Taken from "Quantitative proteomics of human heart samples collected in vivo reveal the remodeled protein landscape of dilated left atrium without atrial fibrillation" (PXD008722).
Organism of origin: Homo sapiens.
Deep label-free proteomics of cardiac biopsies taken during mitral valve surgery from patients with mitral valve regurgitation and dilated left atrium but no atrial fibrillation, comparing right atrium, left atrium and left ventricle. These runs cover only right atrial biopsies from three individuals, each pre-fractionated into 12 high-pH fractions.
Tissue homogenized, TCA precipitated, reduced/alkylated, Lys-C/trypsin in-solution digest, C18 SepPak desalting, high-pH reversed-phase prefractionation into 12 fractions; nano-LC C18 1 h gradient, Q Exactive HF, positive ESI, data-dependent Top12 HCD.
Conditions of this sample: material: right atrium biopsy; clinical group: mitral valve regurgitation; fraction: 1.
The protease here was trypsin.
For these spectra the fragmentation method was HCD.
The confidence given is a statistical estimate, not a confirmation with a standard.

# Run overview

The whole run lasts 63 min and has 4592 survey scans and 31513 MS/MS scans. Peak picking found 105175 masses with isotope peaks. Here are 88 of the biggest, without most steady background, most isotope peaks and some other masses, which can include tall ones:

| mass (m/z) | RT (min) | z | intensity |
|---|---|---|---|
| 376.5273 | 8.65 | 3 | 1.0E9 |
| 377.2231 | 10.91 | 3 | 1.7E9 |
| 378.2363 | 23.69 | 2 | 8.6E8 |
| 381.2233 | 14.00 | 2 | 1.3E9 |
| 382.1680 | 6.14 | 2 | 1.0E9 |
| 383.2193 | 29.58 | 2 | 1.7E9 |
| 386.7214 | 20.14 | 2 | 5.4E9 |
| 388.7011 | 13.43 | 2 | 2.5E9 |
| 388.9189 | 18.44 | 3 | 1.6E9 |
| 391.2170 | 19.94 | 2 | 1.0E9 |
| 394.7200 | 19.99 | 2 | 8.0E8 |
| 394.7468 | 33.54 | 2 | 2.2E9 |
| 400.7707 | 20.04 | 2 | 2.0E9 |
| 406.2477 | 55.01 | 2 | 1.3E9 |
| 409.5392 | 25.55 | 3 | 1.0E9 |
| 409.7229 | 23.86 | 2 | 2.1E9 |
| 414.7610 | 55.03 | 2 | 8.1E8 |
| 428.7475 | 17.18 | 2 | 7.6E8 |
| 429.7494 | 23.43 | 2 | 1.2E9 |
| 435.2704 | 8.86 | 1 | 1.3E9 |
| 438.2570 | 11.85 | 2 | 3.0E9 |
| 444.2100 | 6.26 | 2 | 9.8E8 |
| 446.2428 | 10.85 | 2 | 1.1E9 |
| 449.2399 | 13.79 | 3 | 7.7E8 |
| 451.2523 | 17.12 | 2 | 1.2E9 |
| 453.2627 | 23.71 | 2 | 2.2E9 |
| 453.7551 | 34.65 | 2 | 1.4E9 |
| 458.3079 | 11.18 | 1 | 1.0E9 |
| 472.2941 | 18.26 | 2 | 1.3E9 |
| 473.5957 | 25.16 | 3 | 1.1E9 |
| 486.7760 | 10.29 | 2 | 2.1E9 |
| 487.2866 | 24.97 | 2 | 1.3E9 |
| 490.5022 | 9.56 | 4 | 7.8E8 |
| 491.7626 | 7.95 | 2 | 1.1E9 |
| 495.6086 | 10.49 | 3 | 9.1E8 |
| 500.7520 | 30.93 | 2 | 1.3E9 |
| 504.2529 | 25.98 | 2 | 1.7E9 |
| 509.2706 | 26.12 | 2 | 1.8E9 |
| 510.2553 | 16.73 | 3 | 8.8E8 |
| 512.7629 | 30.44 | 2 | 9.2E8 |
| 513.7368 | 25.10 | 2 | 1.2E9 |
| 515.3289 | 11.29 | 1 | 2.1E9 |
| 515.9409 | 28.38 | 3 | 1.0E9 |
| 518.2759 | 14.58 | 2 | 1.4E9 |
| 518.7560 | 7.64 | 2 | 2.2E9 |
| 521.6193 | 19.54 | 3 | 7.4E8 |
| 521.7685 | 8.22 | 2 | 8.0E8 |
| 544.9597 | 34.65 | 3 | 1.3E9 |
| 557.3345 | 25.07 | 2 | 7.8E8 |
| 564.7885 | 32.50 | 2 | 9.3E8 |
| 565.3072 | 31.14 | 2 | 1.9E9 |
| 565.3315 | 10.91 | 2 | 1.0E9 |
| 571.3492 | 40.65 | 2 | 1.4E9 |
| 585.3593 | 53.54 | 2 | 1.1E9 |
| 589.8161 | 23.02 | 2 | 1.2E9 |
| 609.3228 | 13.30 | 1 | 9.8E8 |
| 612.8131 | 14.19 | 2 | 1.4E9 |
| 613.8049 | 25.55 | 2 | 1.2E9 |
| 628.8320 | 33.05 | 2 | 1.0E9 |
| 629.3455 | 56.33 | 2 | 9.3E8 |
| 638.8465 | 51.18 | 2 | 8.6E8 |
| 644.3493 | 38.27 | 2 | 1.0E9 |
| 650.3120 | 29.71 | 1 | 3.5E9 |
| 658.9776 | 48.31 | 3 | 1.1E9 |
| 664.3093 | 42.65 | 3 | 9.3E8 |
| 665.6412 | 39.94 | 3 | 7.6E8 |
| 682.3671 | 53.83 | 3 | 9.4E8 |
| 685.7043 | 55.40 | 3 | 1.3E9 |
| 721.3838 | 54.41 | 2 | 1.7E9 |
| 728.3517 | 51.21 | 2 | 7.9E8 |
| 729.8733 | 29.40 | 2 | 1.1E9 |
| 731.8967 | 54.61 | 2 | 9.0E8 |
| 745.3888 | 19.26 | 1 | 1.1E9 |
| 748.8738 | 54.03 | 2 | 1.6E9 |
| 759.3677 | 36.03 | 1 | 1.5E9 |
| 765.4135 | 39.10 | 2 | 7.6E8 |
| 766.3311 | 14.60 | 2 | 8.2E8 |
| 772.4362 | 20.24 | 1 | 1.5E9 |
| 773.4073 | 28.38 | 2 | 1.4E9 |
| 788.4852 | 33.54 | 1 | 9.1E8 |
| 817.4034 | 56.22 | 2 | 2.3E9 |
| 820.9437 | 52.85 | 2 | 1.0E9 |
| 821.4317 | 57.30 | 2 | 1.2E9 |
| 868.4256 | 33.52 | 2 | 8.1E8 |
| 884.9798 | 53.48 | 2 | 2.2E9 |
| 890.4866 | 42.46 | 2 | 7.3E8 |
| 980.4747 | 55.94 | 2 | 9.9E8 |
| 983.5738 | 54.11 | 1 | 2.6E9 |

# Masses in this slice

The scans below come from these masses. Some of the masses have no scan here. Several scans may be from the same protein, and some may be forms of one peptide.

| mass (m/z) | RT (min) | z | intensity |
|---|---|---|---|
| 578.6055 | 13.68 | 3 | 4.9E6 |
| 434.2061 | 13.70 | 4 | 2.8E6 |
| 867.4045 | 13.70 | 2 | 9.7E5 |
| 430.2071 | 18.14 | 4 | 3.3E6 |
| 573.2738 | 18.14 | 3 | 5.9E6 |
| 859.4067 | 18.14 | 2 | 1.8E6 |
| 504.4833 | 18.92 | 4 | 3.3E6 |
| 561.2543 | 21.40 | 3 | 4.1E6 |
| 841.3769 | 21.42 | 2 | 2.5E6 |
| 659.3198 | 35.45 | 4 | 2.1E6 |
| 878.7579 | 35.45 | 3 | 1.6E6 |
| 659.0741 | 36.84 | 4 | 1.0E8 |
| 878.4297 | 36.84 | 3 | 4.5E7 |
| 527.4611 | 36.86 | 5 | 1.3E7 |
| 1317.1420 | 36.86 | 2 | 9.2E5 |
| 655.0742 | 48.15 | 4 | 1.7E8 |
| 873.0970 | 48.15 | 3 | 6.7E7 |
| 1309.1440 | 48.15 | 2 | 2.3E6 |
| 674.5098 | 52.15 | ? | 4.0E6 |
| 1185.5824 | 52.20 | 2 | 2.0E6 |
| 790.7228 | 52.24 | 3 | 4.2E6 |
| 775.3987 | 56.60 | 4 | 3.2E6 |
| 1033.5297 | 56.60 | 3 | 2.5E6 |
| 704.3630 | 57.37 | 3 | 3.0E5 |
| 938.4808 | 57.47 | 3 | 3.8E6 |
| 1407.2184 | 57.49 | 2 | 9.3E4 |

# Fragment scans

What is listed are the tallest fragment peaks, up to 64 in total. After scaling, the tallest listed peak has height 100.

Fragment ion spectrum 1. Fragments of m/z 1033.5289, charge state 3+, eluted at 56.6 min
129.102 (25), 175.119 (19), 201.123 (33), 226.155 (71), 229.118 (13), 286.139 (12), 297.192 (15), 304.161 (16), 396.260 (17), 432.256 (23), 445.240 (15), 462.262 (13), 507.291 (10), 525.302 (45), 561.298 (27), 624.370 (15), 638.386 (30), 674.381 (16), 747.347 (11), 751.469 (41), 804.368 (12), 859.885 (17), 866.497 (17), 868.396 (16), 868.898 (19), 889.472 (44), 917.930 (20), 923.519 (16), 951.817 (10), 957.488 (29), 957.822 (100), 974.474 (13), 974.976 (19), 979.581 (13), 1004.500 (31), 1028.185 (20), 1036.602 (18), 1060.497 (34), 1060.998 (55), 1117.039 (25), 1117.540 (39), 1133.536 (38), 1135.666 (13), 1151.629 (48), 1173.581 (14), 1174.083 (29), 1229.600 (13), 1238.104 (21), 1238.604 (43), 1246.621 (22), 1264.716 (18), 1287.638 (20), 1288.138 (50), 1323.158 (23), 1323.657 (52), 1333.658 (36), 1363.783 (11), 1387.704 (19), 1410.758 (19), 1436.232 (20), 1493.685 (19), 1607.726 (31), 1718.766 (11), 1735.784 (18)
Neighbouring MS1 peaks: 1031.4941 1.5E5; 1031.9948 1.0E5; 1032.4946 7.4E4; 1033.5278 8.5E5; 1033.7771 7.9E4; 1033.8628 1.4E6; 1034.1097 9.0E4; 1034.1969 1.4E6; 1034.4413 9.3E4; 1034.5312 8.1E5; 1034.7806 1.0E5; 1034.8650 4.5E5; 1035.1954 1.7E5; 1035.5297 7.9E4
Identified fragments: 175.119 = y1, 201.123 = a2, 226.155 = int(PK), 229.118 = b2, 286.139 = int(LGD), 297.192 = int(PKA), 304.161 = y2, 396.260 = int(PKAV), 432.256 = y3, 445.240 = y7 2+, 507.291 = b5-H2O, 525.302 = b5, 561.298 = y4, 624.370 = b6, 638.386 = int(PKAVEL), 674.381 = y5, 747.347 = y12 2+, 804.368 = y13 2+, 859.885 = y14-NH3 2+, 866.497 = b8, 868.396 = y14 2+, 868.898 = y14 2+ 13C, 889.472 = y7, 917.930 = y15 2+, 957.488 = y25 3+, 974.474 = y16 2+, 974.976 = y16 2+ 13C, 979.581 = b9, 1004.500 = y8, 1036.602 = b10, 1060.497 = y18 2+, 1060.998 = y18 2+ 13C, 1117.039 = y19 2+, 1117.540 = y19 2+ 13C, 1133.536 = y9, 1151.629 = b11, 1173.581 = y20 2+, 1174.083 = y20 2+ 13C, 1229.600 = y10-NH3, 1238.104 = y21 2+, 1238.604 = y21 2+ 13C, 1246.621 = y10, 1264.716 = b12, 1287.638 = y22 2+, 1288.138 = y22 2+ 13C, 1323.158 = y23 2+, 1323.657 = y23 2+ 13C, 1333.658 = y11, 1363.783 = b13, 1493.685 = y12, 1607.726 = y13, 1718.766 = y14-NH3, 1735.784 = y14
Putative IDs:
* DLPKAVELLGDIVQNC(+57.02)SLEDSQIEKER 0.99
Source protein: Cytochrome b-c1 complex subunit 1, mitochondrial (UQCRC1, P31930)

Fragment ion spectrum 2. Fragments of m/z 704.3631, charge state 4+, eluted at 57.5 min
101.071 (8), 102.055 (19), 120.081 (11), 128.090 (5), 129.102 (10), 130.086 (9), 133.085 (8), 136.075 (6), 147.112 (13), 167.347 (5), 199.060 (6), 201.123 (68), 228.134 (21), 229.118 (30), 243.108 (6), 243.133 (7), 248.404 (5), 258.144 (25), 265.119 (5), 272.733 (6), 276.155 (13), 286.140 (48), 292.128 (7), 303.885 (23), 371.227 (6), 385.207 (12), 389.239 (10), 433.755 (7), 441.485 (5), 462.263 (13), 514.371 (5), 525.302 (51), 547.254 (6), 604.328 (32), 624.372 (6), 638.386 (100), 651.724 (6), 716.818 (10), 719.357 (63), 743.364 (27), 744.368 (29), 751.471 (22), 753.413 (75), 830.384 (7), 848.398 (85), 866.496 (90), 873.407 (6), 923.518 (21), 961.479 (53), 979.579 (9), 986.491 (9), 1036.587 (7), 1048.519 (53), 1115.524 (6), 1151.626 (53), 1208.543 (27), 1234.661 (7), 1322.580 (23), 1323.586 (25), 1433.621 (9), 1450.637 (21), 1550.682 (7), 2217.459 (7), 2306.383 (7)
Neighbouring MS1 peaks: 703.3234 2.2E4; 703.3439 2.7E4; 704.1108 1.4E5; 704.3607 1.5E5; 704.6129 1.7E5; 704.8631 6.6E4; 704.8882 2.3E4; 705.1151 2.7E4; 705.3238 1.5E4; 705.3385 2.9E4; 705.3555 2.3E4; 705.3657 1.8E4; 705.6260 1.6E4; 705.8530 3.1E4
Identified fragments: 101.071 = immonium Q, 102.055 = immonium E, 129.102 = y1-H2O, 130.086 = y1-NH3, 147.112 = y1, 201.123 = a2, 228.134 = int(VQ), 229.118 = b2, 243.108 = int(QN), 243.133 = int(EL), 258.144 = y2-H2O, 276.155 = y2, 286.140 = int(LGD), 371.227 = y3-H2O, 385.207 = int(GDIV), 389.239 = y3, 433.755 = b8 2+, 525.302 = b5, 604.328 = y5, 624.372 = b6, 638.386 = int(PKAVEL), 716.818 = y12-H2O 2+, 719.357 = y6, 753.413 = b7, 830.384 = y7-H2O, 848.398 = y7, 866.496 = b8, 961.479 = y8, 979.579 = b9, 1048.519 = y9, 1151.626 = b11, 1208.543 = y10, 1322.580 = y11, 1323.586 = y11 13C, 1433.621 = y12-NH3, 1450.637 = y12
Putative IDs:
* DLPKAVELLGDIVQNC(+57.02)SLEDSQIEK as its M+1 isotope 0.99
Source protein: Cytochrome b-c1 complex subunit 1, mitochondrial (UQCRC1, P31930)

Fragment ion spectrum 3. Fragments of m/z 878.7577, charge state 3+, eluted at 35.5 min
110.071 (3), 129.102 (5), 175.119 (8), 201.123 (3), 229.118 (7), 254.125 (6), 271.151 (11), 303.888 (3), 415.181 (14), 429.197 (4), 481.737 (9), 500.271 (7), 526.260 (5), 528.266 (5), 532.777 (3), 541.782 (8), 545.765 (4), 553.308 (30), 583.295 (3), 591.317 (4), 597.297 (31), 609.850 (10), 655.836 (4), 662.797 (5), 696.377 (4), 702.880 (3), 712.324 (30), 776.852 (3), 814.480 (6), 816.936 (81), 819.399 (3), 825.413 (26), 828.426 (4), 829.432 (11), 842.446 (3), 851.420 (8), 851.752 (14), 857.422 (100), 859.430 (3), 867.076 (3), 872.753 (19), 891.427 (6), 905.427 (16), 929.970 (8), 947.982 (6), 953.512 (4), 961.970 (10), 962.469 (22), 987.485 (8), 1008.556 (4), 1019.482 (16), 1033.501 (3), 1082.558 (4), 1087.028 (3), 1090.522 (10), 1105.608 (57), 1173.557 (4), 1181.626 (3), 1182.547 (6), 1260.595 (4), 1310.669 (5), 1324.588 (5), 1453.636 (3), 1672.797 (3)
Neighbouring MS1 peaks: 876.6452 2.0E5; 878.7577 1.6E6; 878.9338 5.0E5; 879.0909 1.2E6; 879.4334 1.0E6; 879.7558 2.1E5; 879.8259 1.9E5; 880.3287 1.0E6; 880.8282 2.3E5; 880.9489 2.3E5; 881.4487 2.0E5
Identified fragments: 110.071 = immonium H, 175.119 = y1, 201.123 = int(EV-CO), 229.118 = int(EV), 254.125 = b2-NH3, 271.151 = b2, 481.737 = y8 2+, 500.271 = int(LEKE), 526.260 = y4, 532.777 = b10-H2O 2+, 541.782 = b10 2+, 545.765 = y10 2+, 583.295 = b6, 591.317 = b11 2+, 597.297 = y5, 655.836 = b12 2+, 662.797 = y12 2+, 696.377 = b7, 712.324 = y6, 776.852 = y14 2+, 825.413 = b8, 857.422 = prec-CH4SO 3+, 872.753 = prec-H2O 3+, 905.427 = b17 2+, 953.512 = b9, 961.970 = b18 2+, 962.469 = y8, 1019.482 = b19 2+, 1033.501 = y9, 1082.558 = b10, 1090.522 = y10, 1173.557 = y22-H2O 2+, 1181.626 = b11, 1182.547 = y22 2+, 1260.595 = y23 2+, 1310.669 = b12, 1324.588 = y12, 1453.636 = y13, 1672.797 = b16
Putative IDs:
* NRPGSALEKEVESM(+15.99)GAHLN(+0.98)AYSTR 0.99
Source protein: Cytochrome b-c1 complex subunit 1, mitochondrial (UQCRC1, P31930)

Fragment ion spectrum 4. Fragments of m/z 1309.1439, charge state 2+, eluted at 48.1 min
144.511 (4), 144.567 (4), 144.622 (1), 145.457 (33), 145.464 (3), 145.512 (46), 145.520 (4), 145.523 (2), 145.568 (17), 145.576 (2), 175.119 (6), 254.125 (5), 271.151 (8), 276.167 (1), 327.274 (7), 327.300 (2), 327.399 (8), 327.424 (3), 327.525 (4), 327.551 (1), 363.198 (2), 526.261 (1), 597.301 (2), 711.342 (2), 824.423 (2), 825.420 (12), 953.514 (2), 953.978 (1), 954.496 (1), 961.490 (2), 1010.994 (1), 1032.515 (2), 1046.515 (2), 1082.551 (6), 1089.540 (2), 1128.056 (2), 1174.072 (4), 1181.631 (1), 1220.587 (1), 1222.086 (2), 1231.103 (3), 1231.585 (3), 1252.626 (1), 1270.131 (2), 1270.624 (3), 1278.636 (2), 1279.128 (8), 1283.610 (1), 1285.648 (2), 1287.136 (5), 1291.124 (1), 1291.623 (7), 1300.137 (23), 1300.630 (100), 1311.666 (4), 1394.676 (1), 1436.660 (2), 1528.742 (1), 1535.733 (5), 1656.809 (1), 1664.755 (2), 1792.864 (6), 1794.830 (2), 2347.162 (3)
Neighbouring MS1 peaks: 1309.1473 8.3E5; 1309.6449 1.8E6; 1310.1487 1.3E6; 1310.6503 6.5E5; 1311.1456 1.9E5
Compared with scan 3, this peptide measures about 16.98 Da lighter. Shared peaks include that scan's b2, b8, b9, b10, b11, y1, y4 and y5. Shifted by that mass, divided by the ion's charge: that scan's b19 2+ to 1010.994, y13 to 1436.660, y22 2+ to 1174.072.
Identified fragments: 175.119 = y1, 254.125 = b2-NH3, 271.151 = b2, 276.167 = y2, 363.198 = y3, 526.261 = y4, 597.301 = y5, 711.342 = y6, 824.423 = y7, 825.420 = b8, 953.514 = b9, 953.978 = b18 2+, 961.490 = y8, 1010.994 = b19 2+, 1032.515 = y9, 1046.515 = b20 2+, 1082.551 = b10, 1089.540 = y10, 1128.056 = b21 2+, 1174.072 = y22 2+, 1181.631 = b11, 1220.587 = y11, 1222.086 = b23 2+, 1300.137 = prec-H2O 2+, 1300.630 = prec-NH3 2+, 1436.660 = y13, 1528.742 = b14, 1535.733 = y14, 1656.809 = b16, 1664.755 = y15, 1792.864 = y16, 2347.162 = y22
Putative IDs:
* NRPGSALEKEVESMGAHLNAYSTR 0.99
Source protein: Cytochrome b-c1 complex subunit 1, mitochondrial (UQCRC1, P31930)

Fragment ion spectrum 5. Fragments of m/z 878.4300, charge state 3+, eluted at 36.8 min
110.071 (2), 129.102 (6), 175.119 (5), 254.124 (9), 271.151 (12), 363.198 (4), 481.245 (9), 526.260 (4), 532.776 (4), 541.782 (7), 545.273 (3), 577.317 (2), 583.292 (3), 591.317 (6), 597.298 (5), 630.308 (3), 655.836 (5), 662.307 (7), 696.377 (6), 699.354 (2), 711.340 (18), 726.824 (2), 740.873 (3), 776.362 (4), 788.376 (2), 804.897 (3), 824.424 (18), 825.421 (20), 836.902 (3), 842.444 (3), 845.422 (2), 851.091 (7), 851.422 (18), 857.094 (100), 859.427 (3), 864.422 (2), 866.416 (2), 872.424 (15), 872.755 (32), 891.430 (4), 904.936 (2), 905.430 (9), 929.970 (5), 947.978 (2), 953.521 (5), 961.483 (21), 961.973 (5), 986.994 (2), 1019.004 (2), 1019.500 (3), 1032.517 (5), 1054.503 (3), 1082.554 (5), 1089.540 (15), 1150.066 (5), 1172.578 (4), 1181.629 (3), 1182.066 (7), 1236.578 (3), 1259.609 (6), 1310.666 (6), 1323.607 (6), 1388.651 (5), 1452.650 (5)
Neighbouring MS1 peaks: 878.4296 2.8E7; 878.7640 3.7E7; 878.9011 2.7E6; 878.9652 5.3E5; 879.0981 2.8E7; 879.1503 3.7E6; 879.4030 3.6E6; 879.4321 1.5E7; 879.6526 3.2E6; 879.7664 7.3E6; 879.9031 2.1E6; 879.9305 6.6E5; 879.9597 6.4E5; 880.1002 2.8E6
Against scan 3, the neutral mass is about 0.98 Da lighter. The peaks in common include that scan's b11 2+, b12, b12 2+, b17 2+, b18 2+, y1, y4 and y5. Moved by the same mass, divided by the ion's charge: scan 3's y6 to 711.340, y8 to 961.483, y8 2+ to 481.245, y9 to 1032.517, y10 to 1089.540.
Identified fragments: 110.071 = immonium H, 175.119 = y1, 254.124 = b2-NH3, 271.151 = b2, 363.198 = y3, 481.245 = y8 2+, 526.260 = y4, 532.776 = b10-H2O 2+, 541.782 = b10 2+, 545.273 = y10 2+, 583.292 = b6, 591.317 = b11 2+, 597.298 = y5, 630.308 = y12-CH4SO 2+, 655.836 = b12 2+, 662.307 = y12 2+, 696.377 = b7, 699.354 = b13 2+, 711.340 = y6, 726.824 = y13 2+, 776.362 = y14 2+, 788.376 = y22 3+, 824.424 = y7, 825.421 = b8, 836.902 = b16 2+, 857.094 = prec-CH4SO 3+, 872.424 = prec-H2O 3+, 872.755 = prec-NH3 3+, 904.936 = y16 2+, 905.430 = b17 2+, 953.521 = b9, 961.483 = y8, 961.973 = b18 2+, 1032.517 = y9, 1054.503 = b20 2+, 1082.554 = b10, 1089.540 = y10, 1150.066 = y22-CH4SO 2+, 1172.578 = y11-CH4SO, 1181.629 = b11, 1182.066 = y22 2+, 1236.578 = y11, 1259.609 = y12-CH4SO, 1310.666 = b12, 1323.607 = y12, 1388.651 = y13-CH4SO, 1452.650 = y13
Putative IDs:
* NRPGSALEKEVESM(+15.99)GAHLNAYSTR 0.99
Source protein: Cytochrome b-c1 complex subunit 1, mitochondrial (UQCRC1, P31930)

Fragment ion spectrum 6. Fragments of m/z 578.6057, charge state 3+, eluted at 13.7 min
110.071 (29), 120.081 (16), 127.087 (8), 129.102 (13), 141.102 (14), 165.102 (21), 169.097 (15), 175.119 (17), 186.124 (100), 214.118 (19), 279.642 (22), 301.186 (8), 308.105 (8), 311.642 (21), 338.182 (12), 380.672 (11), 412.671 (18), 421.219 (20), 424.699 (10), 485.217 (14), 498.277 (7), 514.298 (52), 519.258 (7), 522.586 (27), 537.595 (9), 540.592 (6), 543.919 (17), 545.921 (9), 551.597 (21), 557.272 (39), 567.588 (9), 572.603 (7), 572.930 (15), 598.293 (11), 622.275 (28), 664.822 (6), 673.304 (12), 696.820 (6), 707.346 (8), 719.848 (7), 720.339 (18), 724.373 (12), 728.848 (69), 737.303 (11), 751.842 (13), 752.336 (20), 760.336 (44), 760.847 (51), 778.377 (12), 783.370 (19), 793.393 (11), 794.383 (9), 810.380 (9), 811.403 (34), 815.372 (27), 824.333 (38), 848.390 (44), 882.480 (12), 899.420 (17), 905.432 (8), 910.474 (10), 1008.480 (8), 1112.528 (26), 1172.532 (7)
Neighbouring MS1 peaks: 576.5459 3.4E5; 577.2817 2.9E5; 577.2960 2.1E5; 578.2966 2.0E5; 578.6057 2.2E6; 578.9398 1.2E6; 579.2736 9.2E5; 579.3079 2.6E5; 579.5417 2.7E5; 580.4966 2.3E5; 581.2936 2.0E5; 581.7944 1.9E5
Identified fragments: 110.071 = immonium H, 175.119 = y1, 186.124 = a2, 214.118 = b2, 279.642 = y4-CH4SO 2+, 311.642 = y4 2+, 338.182 = y2, 380.672 = y6-CH4SO 2+, 412.671 = y6 2+, 421.219 = y3-CH4SO, 485.217 = y3, 498.277 = b4, 540.592 = y13 3+, 557.272 = prec-CH4SO 3+, 572.603 = prec-H2O 3+, 572.930 = prec-NH3 3+, 622.275 = y4, 664.822 = y11-CH4SO 2+, 673.304 = y5-CH4SO, 696.820 = y11 2+, 707.346 = b6-NH3, 724.373 = b6, 728.848 = y12-CH4SO 2+, 737.303 = y5, 751.842 = y12-H2O 2+, 752.336 = y12-NH3 2+, 760.336 = y6-CH4SO, 760.847 = y12 2+, 793.393 = b7-H2O, 794.383 = b7-NH3, 810.380 = y13 2+, 811.403 = b7, 824.333 = y6, 882.480 = a8, 910.474 = b8, 1112.528 = b10, 1172.532 = y10-CH4SO
Putative IDs:
* NVQRPESVSDHM(+15.99)YR 0.99
Source protein: 5'-deoxynucleotidase HDDC2 (HDDC2, Q7Z4H3)

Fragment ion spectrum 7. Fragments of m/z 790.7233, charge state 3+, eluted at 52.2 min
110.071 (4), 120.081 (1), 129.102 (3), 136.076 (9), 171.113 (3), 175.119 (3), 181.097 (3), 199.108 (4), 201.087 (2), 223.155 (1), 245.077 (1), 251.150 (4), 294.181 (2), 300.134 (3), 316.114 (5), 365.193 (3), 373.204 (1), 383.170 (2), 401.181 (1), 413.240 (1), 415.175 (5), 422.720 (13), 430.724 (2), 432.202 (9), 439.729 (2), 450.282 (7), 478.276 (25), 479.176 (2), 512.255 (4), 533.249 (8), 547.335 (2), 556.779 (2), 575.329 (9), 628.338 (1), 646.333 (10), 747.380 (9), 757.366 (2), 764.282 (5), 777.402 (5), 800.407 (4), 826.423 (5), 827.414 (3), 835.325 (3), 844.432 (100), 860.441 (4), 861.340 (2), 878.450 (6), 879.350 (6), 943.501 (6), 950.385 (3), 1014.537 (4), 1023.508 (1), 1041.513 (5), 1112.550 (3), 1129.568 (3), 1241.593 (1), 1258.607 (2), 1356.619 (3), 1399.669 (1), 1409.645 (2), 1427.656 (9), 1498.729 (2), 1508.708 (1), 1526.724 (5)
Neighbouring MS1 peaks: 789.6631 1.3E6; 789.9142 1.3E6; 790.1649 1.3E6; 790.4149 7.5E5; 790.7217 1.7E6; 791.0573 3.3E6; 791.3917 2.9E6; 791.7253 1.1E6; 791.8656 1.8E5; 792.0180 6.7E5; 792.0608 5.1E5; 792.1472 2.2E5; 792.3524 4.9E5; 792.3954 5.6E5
Identified fragments: 110.071 = immonium H, 136.076 = immonium Y, 171.113 = int(LG), 175.119 = y1, 181.097 = int(PT-H2O), 199.108 = int(PT), 201.087 = int(AE), 223.155 = a2, 245.077 = int(ED), 251.150 = b2, 300.134 = int(PW(+15.99)), 316.114 = int(AED), 365.193 = b4, 383.170 = int(PW(+15.99)T-H2O), 401.181 = int(PW(+15.99)T), 413.240 = int(PTLT), 415.175 = y3-NH3, 422.720 = y7 2+, 430.724 = b8-H2O 2+, 432.202 = y3, 439.729 = b8 2+, 450.282 = a5, 478.276 = b5, 479.176 = int(YAED), 512.255 = b9-H2O 2+, 533.249 = y4, 547.335 = a6, 556.779 = b10 2+, 575.329 = b6, 646.333 = y5, 747.380 = y6, 777.402 = b7, 826.423 = y7-H2O, 827.414 = y7-NH3, 844.432 = y7, 860.441 = b8-H2O, 878.450 = b8, 943.501 = y8, 1014.537 = y9, 1023.508 = b9-H2O, 1041.513 = b9, 1112.550 = b10, 1129.568 = y10, 1241.593 = b11, 1258.607 = y11, 1356.619 = b12, 1399.669 = a13, 1409.645 = b13-H2O, 1427.656 = b13, 1498.729 = a14, 1508.708 = b14-H2O, 1526.724 = b14
Putative IDs:
* HLGGIPW(+15.99)TYAEDAVPTLTPC(+57.02)R 0.90
Source protein: Cytochrome b-c1 complex subunit 1, mitochondrial (UQCRC1, P31930)

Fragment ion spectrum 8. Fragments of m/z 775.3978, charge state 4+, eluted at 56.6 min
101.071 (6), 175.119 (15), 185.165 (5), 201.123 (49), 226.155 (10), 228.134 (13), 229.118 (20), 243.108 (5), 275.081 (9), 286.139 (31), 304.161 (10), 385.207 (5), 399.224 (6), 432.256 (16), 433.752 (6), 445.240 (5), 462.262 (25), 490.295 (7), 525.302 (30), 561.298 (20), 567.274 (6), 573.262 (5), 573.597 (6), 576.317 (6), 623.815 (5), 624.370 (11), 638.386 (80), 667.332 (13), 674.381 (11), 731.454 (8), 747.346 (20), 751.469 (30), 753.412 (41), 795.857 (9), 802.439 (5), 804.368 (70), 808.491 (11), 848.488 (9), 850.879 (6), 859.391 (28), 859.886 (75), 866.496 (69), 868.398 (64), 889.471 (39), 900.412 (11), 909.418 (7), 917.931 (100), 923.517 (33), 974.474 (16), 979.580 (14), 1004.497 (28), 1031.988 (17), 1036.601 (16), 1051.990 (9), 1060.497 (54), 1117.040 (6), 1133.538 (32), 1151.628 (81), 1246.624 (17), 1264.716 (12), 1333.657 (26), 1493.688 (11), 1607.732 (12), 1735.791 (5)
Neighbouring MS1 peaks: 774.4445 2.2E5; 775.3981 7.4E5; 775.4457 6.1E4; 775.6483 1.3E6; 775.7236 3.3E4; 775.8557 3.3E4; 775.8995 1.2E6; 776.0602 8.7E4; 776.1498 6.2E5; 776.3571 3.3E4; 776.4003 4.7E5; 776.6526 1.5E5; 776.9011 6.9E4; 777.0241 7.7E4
The same neutral mass as scan 1, at another charge and at about the same time. Shared peaks include scan 1's y13, y13 2+, y14, y14 2+, y15 2+, y16 2+, y18 2+ and y19 2+.
Identified fragments: 101.071 = immonium Q, 175.119 = y1, 201.123 = a2, 226.155 = int(PK), 228.134 = int(VQ), 229.118 = b2, 243.108 = int(QN), 275.081 = int(NC(+57.02)), 286.139 = int(LGD), 304.161 = y2, 385.207 = int(GDIV), 399.224 = int(LLGD), 432.256 = y3, 433.752 = b8 2+, 445.240 = y7 2+, 490.295 = b9 2+, 525.302 = b5, 561.298 = y4, 567.274 = y9 2+, 576.317 = b11 2+, 623.815 = y10 2+, 624.370 = b6, 638.386 = int(PKAVEL), 667.332 = y11 2+, 674.381 = y5, 747.346 = y12 2+, 753.412 = b7, 795.857 = y13-NH3 2+, 802.439 = y6, 804.368 = y13 2+, 848.488 = b8-H2O, 859.391 = y14-H2O 2+, 859.886 = y14-NH3 2+, 866.496 = b8, 868.398 = y14 2+, 889.471 = y7, 909.418 = y15-NH3 2+, 917.931 = y15 2+, 974.474 = y16 2+, 979.580 = b9, 1004.497 = y8, 1031.988 = y17 2+, 1036.601 = b10, 1051.990 = y18-NH3 2+, 1060.497 = y18 2+, 1117.040 = y19 2+, 1133.538 = y9, 1151.628 = b11, 1246.624 = y10, 1264.716 = b12, 1333.657 = y11, 1493.688 = y12, 1607.732 = y13, 1735.791 = y14
Putative IDs:
* DLPKAVELLGDIVQNC(+57.02)SLEDSQIEKER 0.99
Source protein: Cytochrome b-c1 complex subunit 1, mitochondrial (UQCRC1, P31930)

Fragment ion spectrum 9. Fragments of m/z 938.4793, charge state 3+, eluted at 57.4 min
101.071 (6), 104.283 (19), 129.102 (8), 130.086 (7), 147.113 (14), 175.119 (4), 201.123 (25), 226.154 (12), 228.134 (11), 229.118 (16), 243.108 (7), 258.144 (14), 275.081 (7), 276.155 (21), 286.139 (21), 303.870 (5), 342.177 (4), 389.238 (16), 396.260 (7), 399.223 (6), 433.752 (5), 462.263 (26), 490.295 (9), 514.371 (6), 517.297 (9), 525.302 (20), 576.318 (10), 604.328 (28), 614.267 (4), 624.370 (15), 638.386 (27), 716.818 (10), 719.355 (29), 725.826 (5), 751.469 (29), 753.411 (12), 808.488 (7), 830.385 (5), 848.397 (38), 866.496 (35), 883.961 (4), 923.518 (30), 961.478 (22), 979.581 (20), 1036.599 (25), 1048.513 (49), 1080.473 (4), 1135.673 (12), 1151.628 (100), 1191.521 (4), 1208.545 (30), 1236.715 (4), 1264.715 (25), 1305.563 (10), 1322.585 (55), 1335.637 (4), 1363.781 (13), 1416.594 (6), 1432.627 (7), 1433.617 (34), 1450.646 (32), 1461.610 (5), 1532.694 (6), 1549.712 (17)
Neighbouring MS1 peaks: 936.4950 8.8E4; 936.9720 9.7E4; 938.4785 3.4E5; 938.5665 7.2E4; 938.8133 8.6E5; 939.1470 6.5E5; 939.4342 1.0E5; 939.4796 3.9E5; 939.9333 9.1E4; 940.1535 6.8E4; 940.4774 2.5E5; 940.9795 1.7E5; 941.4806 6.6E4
Compared with scan 8, the neutral mass is about 285.15 Da lighter. Recurring here: that scan's b8, b8 2+, b9, b9 2+, b10, b11, b11 2+ and b12. Shifted by that mass: scan 8's y3 to 147.113 (y1 here), y4 to 276.155 (y2 here), y5 to 389.238 (y3 here), y6 to 517.297 (y4 here), y7 to 604.328 (y5 here).
Identified fragments: 101.071 = immonium Q, 129.102 = y1-H2O, 130.086 = y1-NH3, 147.113 = y1, 201.123 = a2, 226.154 = int(PK), 228.134 = int(VQ), 229.118 = b2, 243.108 = int(QN), 258.144 = y2-H2O, 275.081 = int(NC(+57.02)), 276.155 = y2, 286.139 = int(LGD), 342.177 = int(VQN), 389.238 = y3, 396.260 = int(PKAV), 399.223 = int(LLGD), 433.752 = b8 2+, 490.295 = b9 2+, 517.297 = y4, 525.302 = b5, 576.318 = b11 2+, 604.328 = y5, 624.370 = b6, 638.386 = int(PKAVEL), 716.818 = y12-H2O 2+, 719.355 = y6, 725.826 = y12 2+, 753.411 = b7, 830.385 = y7-H2O, 848.397 = y7, 866.496 = b8, 961.478 = y8, 979.581 = b9, 1036.599 = b10, 1048.513 = y9, 1151.628 = b11, 1191.521 = y10-NH3, 1208.545 = y10, 1236.715 = a12, 1264.715 = b12, 1305.563 = y11-NH3, 1322.585 = y11, 1363.781 = b13, 1432.627 = y12-H2O, 1433.617 = y12-NH3, 1450.646 = y12, 1532.694 = y13-NH3, 1549.712 = y13
Putative IDs:
* DLPKAVELLGDIVQNC(+57.02)SLEDSQIEK 0.99
Source protein: Cytochrome b-c1 complex subunit 1, mitochondrial (UQCRC1, P31930)

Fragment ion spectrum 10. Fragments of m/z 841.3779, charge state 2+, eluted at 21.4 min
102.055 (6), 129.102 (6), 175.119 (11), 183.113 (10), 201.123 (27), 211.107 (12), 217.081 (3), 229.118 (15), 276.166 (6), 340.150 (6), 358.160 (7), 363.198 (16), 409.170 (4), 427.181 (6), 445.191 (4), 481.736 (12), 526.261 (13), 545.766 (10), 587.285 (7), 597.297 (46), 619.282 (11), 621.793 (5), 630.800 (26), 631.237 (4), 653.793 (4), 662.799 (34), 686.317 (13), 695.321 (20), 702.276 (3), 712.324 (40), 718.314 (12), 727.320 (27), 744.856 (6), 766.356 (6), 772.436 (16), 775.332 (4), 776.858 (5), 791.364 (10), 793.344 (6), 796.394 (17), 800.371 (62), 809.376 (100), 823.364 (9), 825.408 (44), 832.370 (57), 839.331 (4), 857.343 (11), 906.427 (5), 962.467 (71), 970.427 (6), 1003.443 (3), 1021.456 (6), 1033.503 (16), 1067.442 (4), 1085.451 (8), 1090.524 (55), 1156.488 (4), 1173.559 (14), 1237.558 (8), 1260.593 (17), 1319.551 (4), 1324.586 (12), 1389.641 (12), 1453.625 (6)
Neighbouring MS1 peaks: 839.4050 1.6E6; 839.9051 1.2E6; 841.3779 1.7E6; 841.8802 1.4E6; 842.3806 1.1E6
Compared with scan 3, this peptide measures about 952.51 Da lighter. Shared peaks include that scan's y8 2+, y9, y10, y10 2+, y12, y12 2+, y13 and y14 2+. Moved by the same mass: that scan's b11 to 229.118 (b2 here), b12 to 358.160 (b3 here).
Identified fragments: 102.055 = a1, 175.119 = y1, 201.123 = a2, 211.107 = b2-H2O, 217.081 = int(ES), 229.118 = b2, 276.166 = y2, 340.150 = b3-H2O, 358.160 = b3, 363.198 = y3, 427.181 = b4-H2O, 445.191 = b4, 481.736 = y8 2+, 526.261 = y4, 545.766 = y10 2+, 587.285 = y11-CH4SO 2+, 597.297 = y5, 619.282 = y11 2+, 630.800 = y12-CH4SO 2+, 631.237 = b6-H2O, 653.793 = y12-H2O 2+, 662.799 = y12 2+, 695.321 = y13-CH4SO 2+, 702.276 = b7-H2O, 712.324 = y6, 718.314 = y13-H2O 2+, 727.320 = y13 2+, 744.856 = y14-CH4SO 2+, 776.858 = y14 2+, 793.344 = b8-CH4SO, 809.376 = prec-CH4SO 2+, 825.408 = y7, 832.370 = prec-H2O 2+, 839.331 = b8-H2O, 857.343 = b8, 906.427 = b9-CH4SO, 962.467 = y8, 970.427 = b9, 1021.456 = b10-CH4SO, 1033.503 = y9, 1067.442 = b10-H2O, 1085.451 = b10, 1090.524 = y10, 1156.488 = b11, 1173.559 = y11-CH4SO, 1237.558 = y11, 1260.593 = y12-CH4SO, 1319.551 = b12, 1324.586 = y12, 1389.641 = y13-CH4SO, 1453.625 = y13
Putative IDs:
* EVESM(+15.99)GAHLN(+0.98)AYSTR 0.99
Source protein: Cytochrome b-c1 complex subunit 1, mitochondrial (UQCRC1, P31930)

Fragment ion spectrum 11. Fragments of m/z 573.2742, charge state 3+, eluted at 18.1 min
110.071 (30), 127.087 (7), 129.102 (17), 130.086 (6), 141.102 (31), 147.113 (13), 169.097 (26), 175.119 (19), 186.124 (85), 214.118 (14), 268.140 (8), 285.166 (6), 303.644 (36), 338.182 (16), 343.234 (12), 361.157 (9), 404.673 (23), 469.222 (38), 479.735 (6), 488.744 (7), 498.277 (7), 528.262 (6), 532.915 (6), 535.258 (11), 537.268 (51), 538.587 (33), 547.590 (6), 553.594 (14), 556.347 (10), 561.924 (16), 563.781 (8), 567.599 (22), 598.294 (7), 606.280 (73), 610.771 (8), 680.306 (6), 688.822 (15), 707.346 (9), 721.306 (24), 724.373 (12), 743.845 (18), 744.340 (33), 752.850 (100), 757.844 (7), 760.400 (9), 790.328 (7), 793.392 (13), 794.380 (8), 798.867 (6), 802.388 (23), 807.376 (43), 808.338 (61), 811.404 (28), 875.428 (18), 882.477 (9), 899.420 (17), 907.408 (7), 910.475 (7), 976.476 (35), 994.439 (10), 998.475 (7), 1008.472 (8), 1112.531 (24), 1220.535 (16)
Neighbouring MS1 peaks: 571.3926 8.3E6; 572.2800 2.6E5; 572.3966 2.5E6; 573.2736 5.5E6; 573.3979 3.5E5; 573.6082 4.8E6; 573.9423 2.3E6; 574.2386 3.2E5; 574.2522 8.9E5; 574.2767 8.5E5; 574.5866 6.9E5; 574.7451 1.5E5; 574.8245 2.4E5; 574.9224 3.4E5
Against scan 6, the neutral mass is about 15.99 Da lighter. Recurring here: that scan's b2, b4, b6, b7, b8, b10, y1 and y2. Moved by the same mass, divided by the ion's charge: that scan's y3 to 469.222, y4 to 606.280, y4 2+ to 303.644, y5 to 721.306, y6 to 808.338.
Identified fragments: 110.071 = immonium H, 175.119 = y1, 186.124 = a2, 214.118 = b2, 285.166 = int(QR), 303.644 = y4 2+, 338.182 = y2, 361.157 = y5 2+, 404.673 = y6 2+, 469.222 = y3, 498.277 = b4, 535.258 = y13 3+, 567.599 = prec-NH3 3+, 606.280 = y4, 610.771 = y10 2+, 680.306 = y11-NH3 2+, 688.822 = y11 2+, 707.346 = b6-NH3, 721.306 = y5, 724.373 = b6, 743.845 = y12-H2O 2+, 744.340 = y12-NH3 2+, 752.850 = y12 2+, 790.328 = y6-H2O, 793.392 = b7-H2O, 794.380 = b7-NH3, 802.388 = y13 2+, 808.338 = y6, 811.404 = b7, 882.477 = a8, 907.408 = y7, 910.475 = b8, 994.439 = y8, 1112.531 = b10, 1220.535 = y10
Putative IDs:
* NVQRPESVSDHMYR 0.99
Source protein: 5'-deoxynucleotidase HDDC2 (HDDC2, Q7Z4H3)

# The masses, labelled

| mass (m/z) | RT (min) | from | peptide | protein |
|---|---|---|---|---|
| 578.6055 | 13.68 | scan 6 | NVQRPESVSDHM(+15.99)YR | HDDC2 |
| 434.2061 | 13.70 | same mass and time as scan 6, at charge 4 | NVQRPESVSDHM(+15.99)YR | HDDC2 |
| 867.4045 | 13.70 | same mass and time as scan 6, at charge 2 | NVQRPESVSDHM(+15.99)YR | HDDC2 |
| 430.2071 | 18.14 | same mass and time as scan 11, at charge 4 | NVQRPESVSDHMYR | HDDC2 |
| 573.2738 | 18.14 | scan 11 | NVQRPESVSDHMYR | HDDC2 |
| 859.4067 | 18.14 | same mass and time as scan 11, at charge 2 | NVQRPESVSDHMYR | HDDC2 |
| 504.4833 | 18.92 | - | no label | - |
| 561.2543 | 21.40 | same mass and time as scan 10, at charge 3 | EVESM(+15.99)GAHLN(+0.98)AYSTR | UQCRC1 |
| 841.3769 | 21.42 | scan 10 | EVESM(+15.99)GAHLN(+0.98)AYSTR | UQCRC1 |
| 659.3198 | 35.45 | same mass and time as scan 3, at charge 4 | NRPGSALEKEVESM(+15.99)GAHLN(+0.98)AYSTR | UQCRC1 |
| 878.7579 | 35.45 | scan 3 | NRPGSALEKEVESM(+15.99)GAHLN(+0.98)AYSTR | UQCRC1 |
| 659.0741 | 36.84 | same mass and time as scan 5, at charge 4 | NRPGSALEKEVESM(+15.99)GAHLNAYSTR | UQCRC1 |
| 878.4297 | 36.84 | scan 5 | NRPGSALEKEVESM(+15.99)GAHLNAYSTR | UQCRC1 |
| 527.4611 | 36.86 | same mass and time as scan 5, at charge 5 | NRPGSALEKEVESM(+15.99)GAHLNAYSTR | UQCRC1 |
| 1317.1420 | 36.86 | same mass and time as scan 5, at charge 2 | NRPGSALEKEVESM(+15.99)GAHLNAYSTR | UQCRC1 |
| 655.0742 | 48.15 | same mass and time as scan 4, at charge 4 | NRPGSALEKEVESMGAHLNAYSTR | UQCRC1 |
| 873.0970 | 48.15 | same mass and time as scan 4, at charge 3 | NRPGSALEKEVESMGAHLNAYSTR | UQCRC1 |
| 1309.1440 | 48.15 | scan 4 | NRPGSALEKEVESMGAHLNAYSTR | UQCRC1 |
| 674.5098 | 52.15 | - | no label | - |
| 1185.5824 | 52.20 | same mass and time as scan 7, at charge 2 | HLGGIPW(+15.99)TYAEDAVPTLTPC(+57.02)R | UQCRC1 |
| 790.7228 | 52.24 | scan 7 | HLGGIPW(+15.99)TYAEDAVPTLTPC(+57.02)R | UQCRC1 |
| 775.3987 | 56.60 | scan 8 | DLPKAVELLGDIVQNC(+57.02)SLEDSQIEKER | UQCRC1 |
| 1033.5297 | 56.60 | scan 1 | DLPKAVELLGDIVQNC(+57.02)SLEDSQIEKER | UQCRC1 |
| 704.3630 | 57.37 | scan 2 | DLPKAVELLGDIVQNC(+57.02)SLEDSQIEK as its M+1 isotope | UQCRC1 |
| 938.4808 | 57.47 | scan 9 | DLPKAVELLGDIVQNC(+57.02)SLEDSQIEK | UQCRC1 |
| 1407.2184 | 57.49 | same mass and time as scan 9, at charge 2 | DLPKAVELLGDIVQNC(+57.02)SLEDSQIEK | UQCRC1 |

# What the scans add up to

- Scans 1, 2, 3, 4, 5, 7, 8, 9 and 10: 5 peptides of Cytochrome b-c1 complex subunit 1, mitochondrial (UQCRC1, P31930). These scans cover residues 103-126, 139-165 and 249-269 of its 480 residues.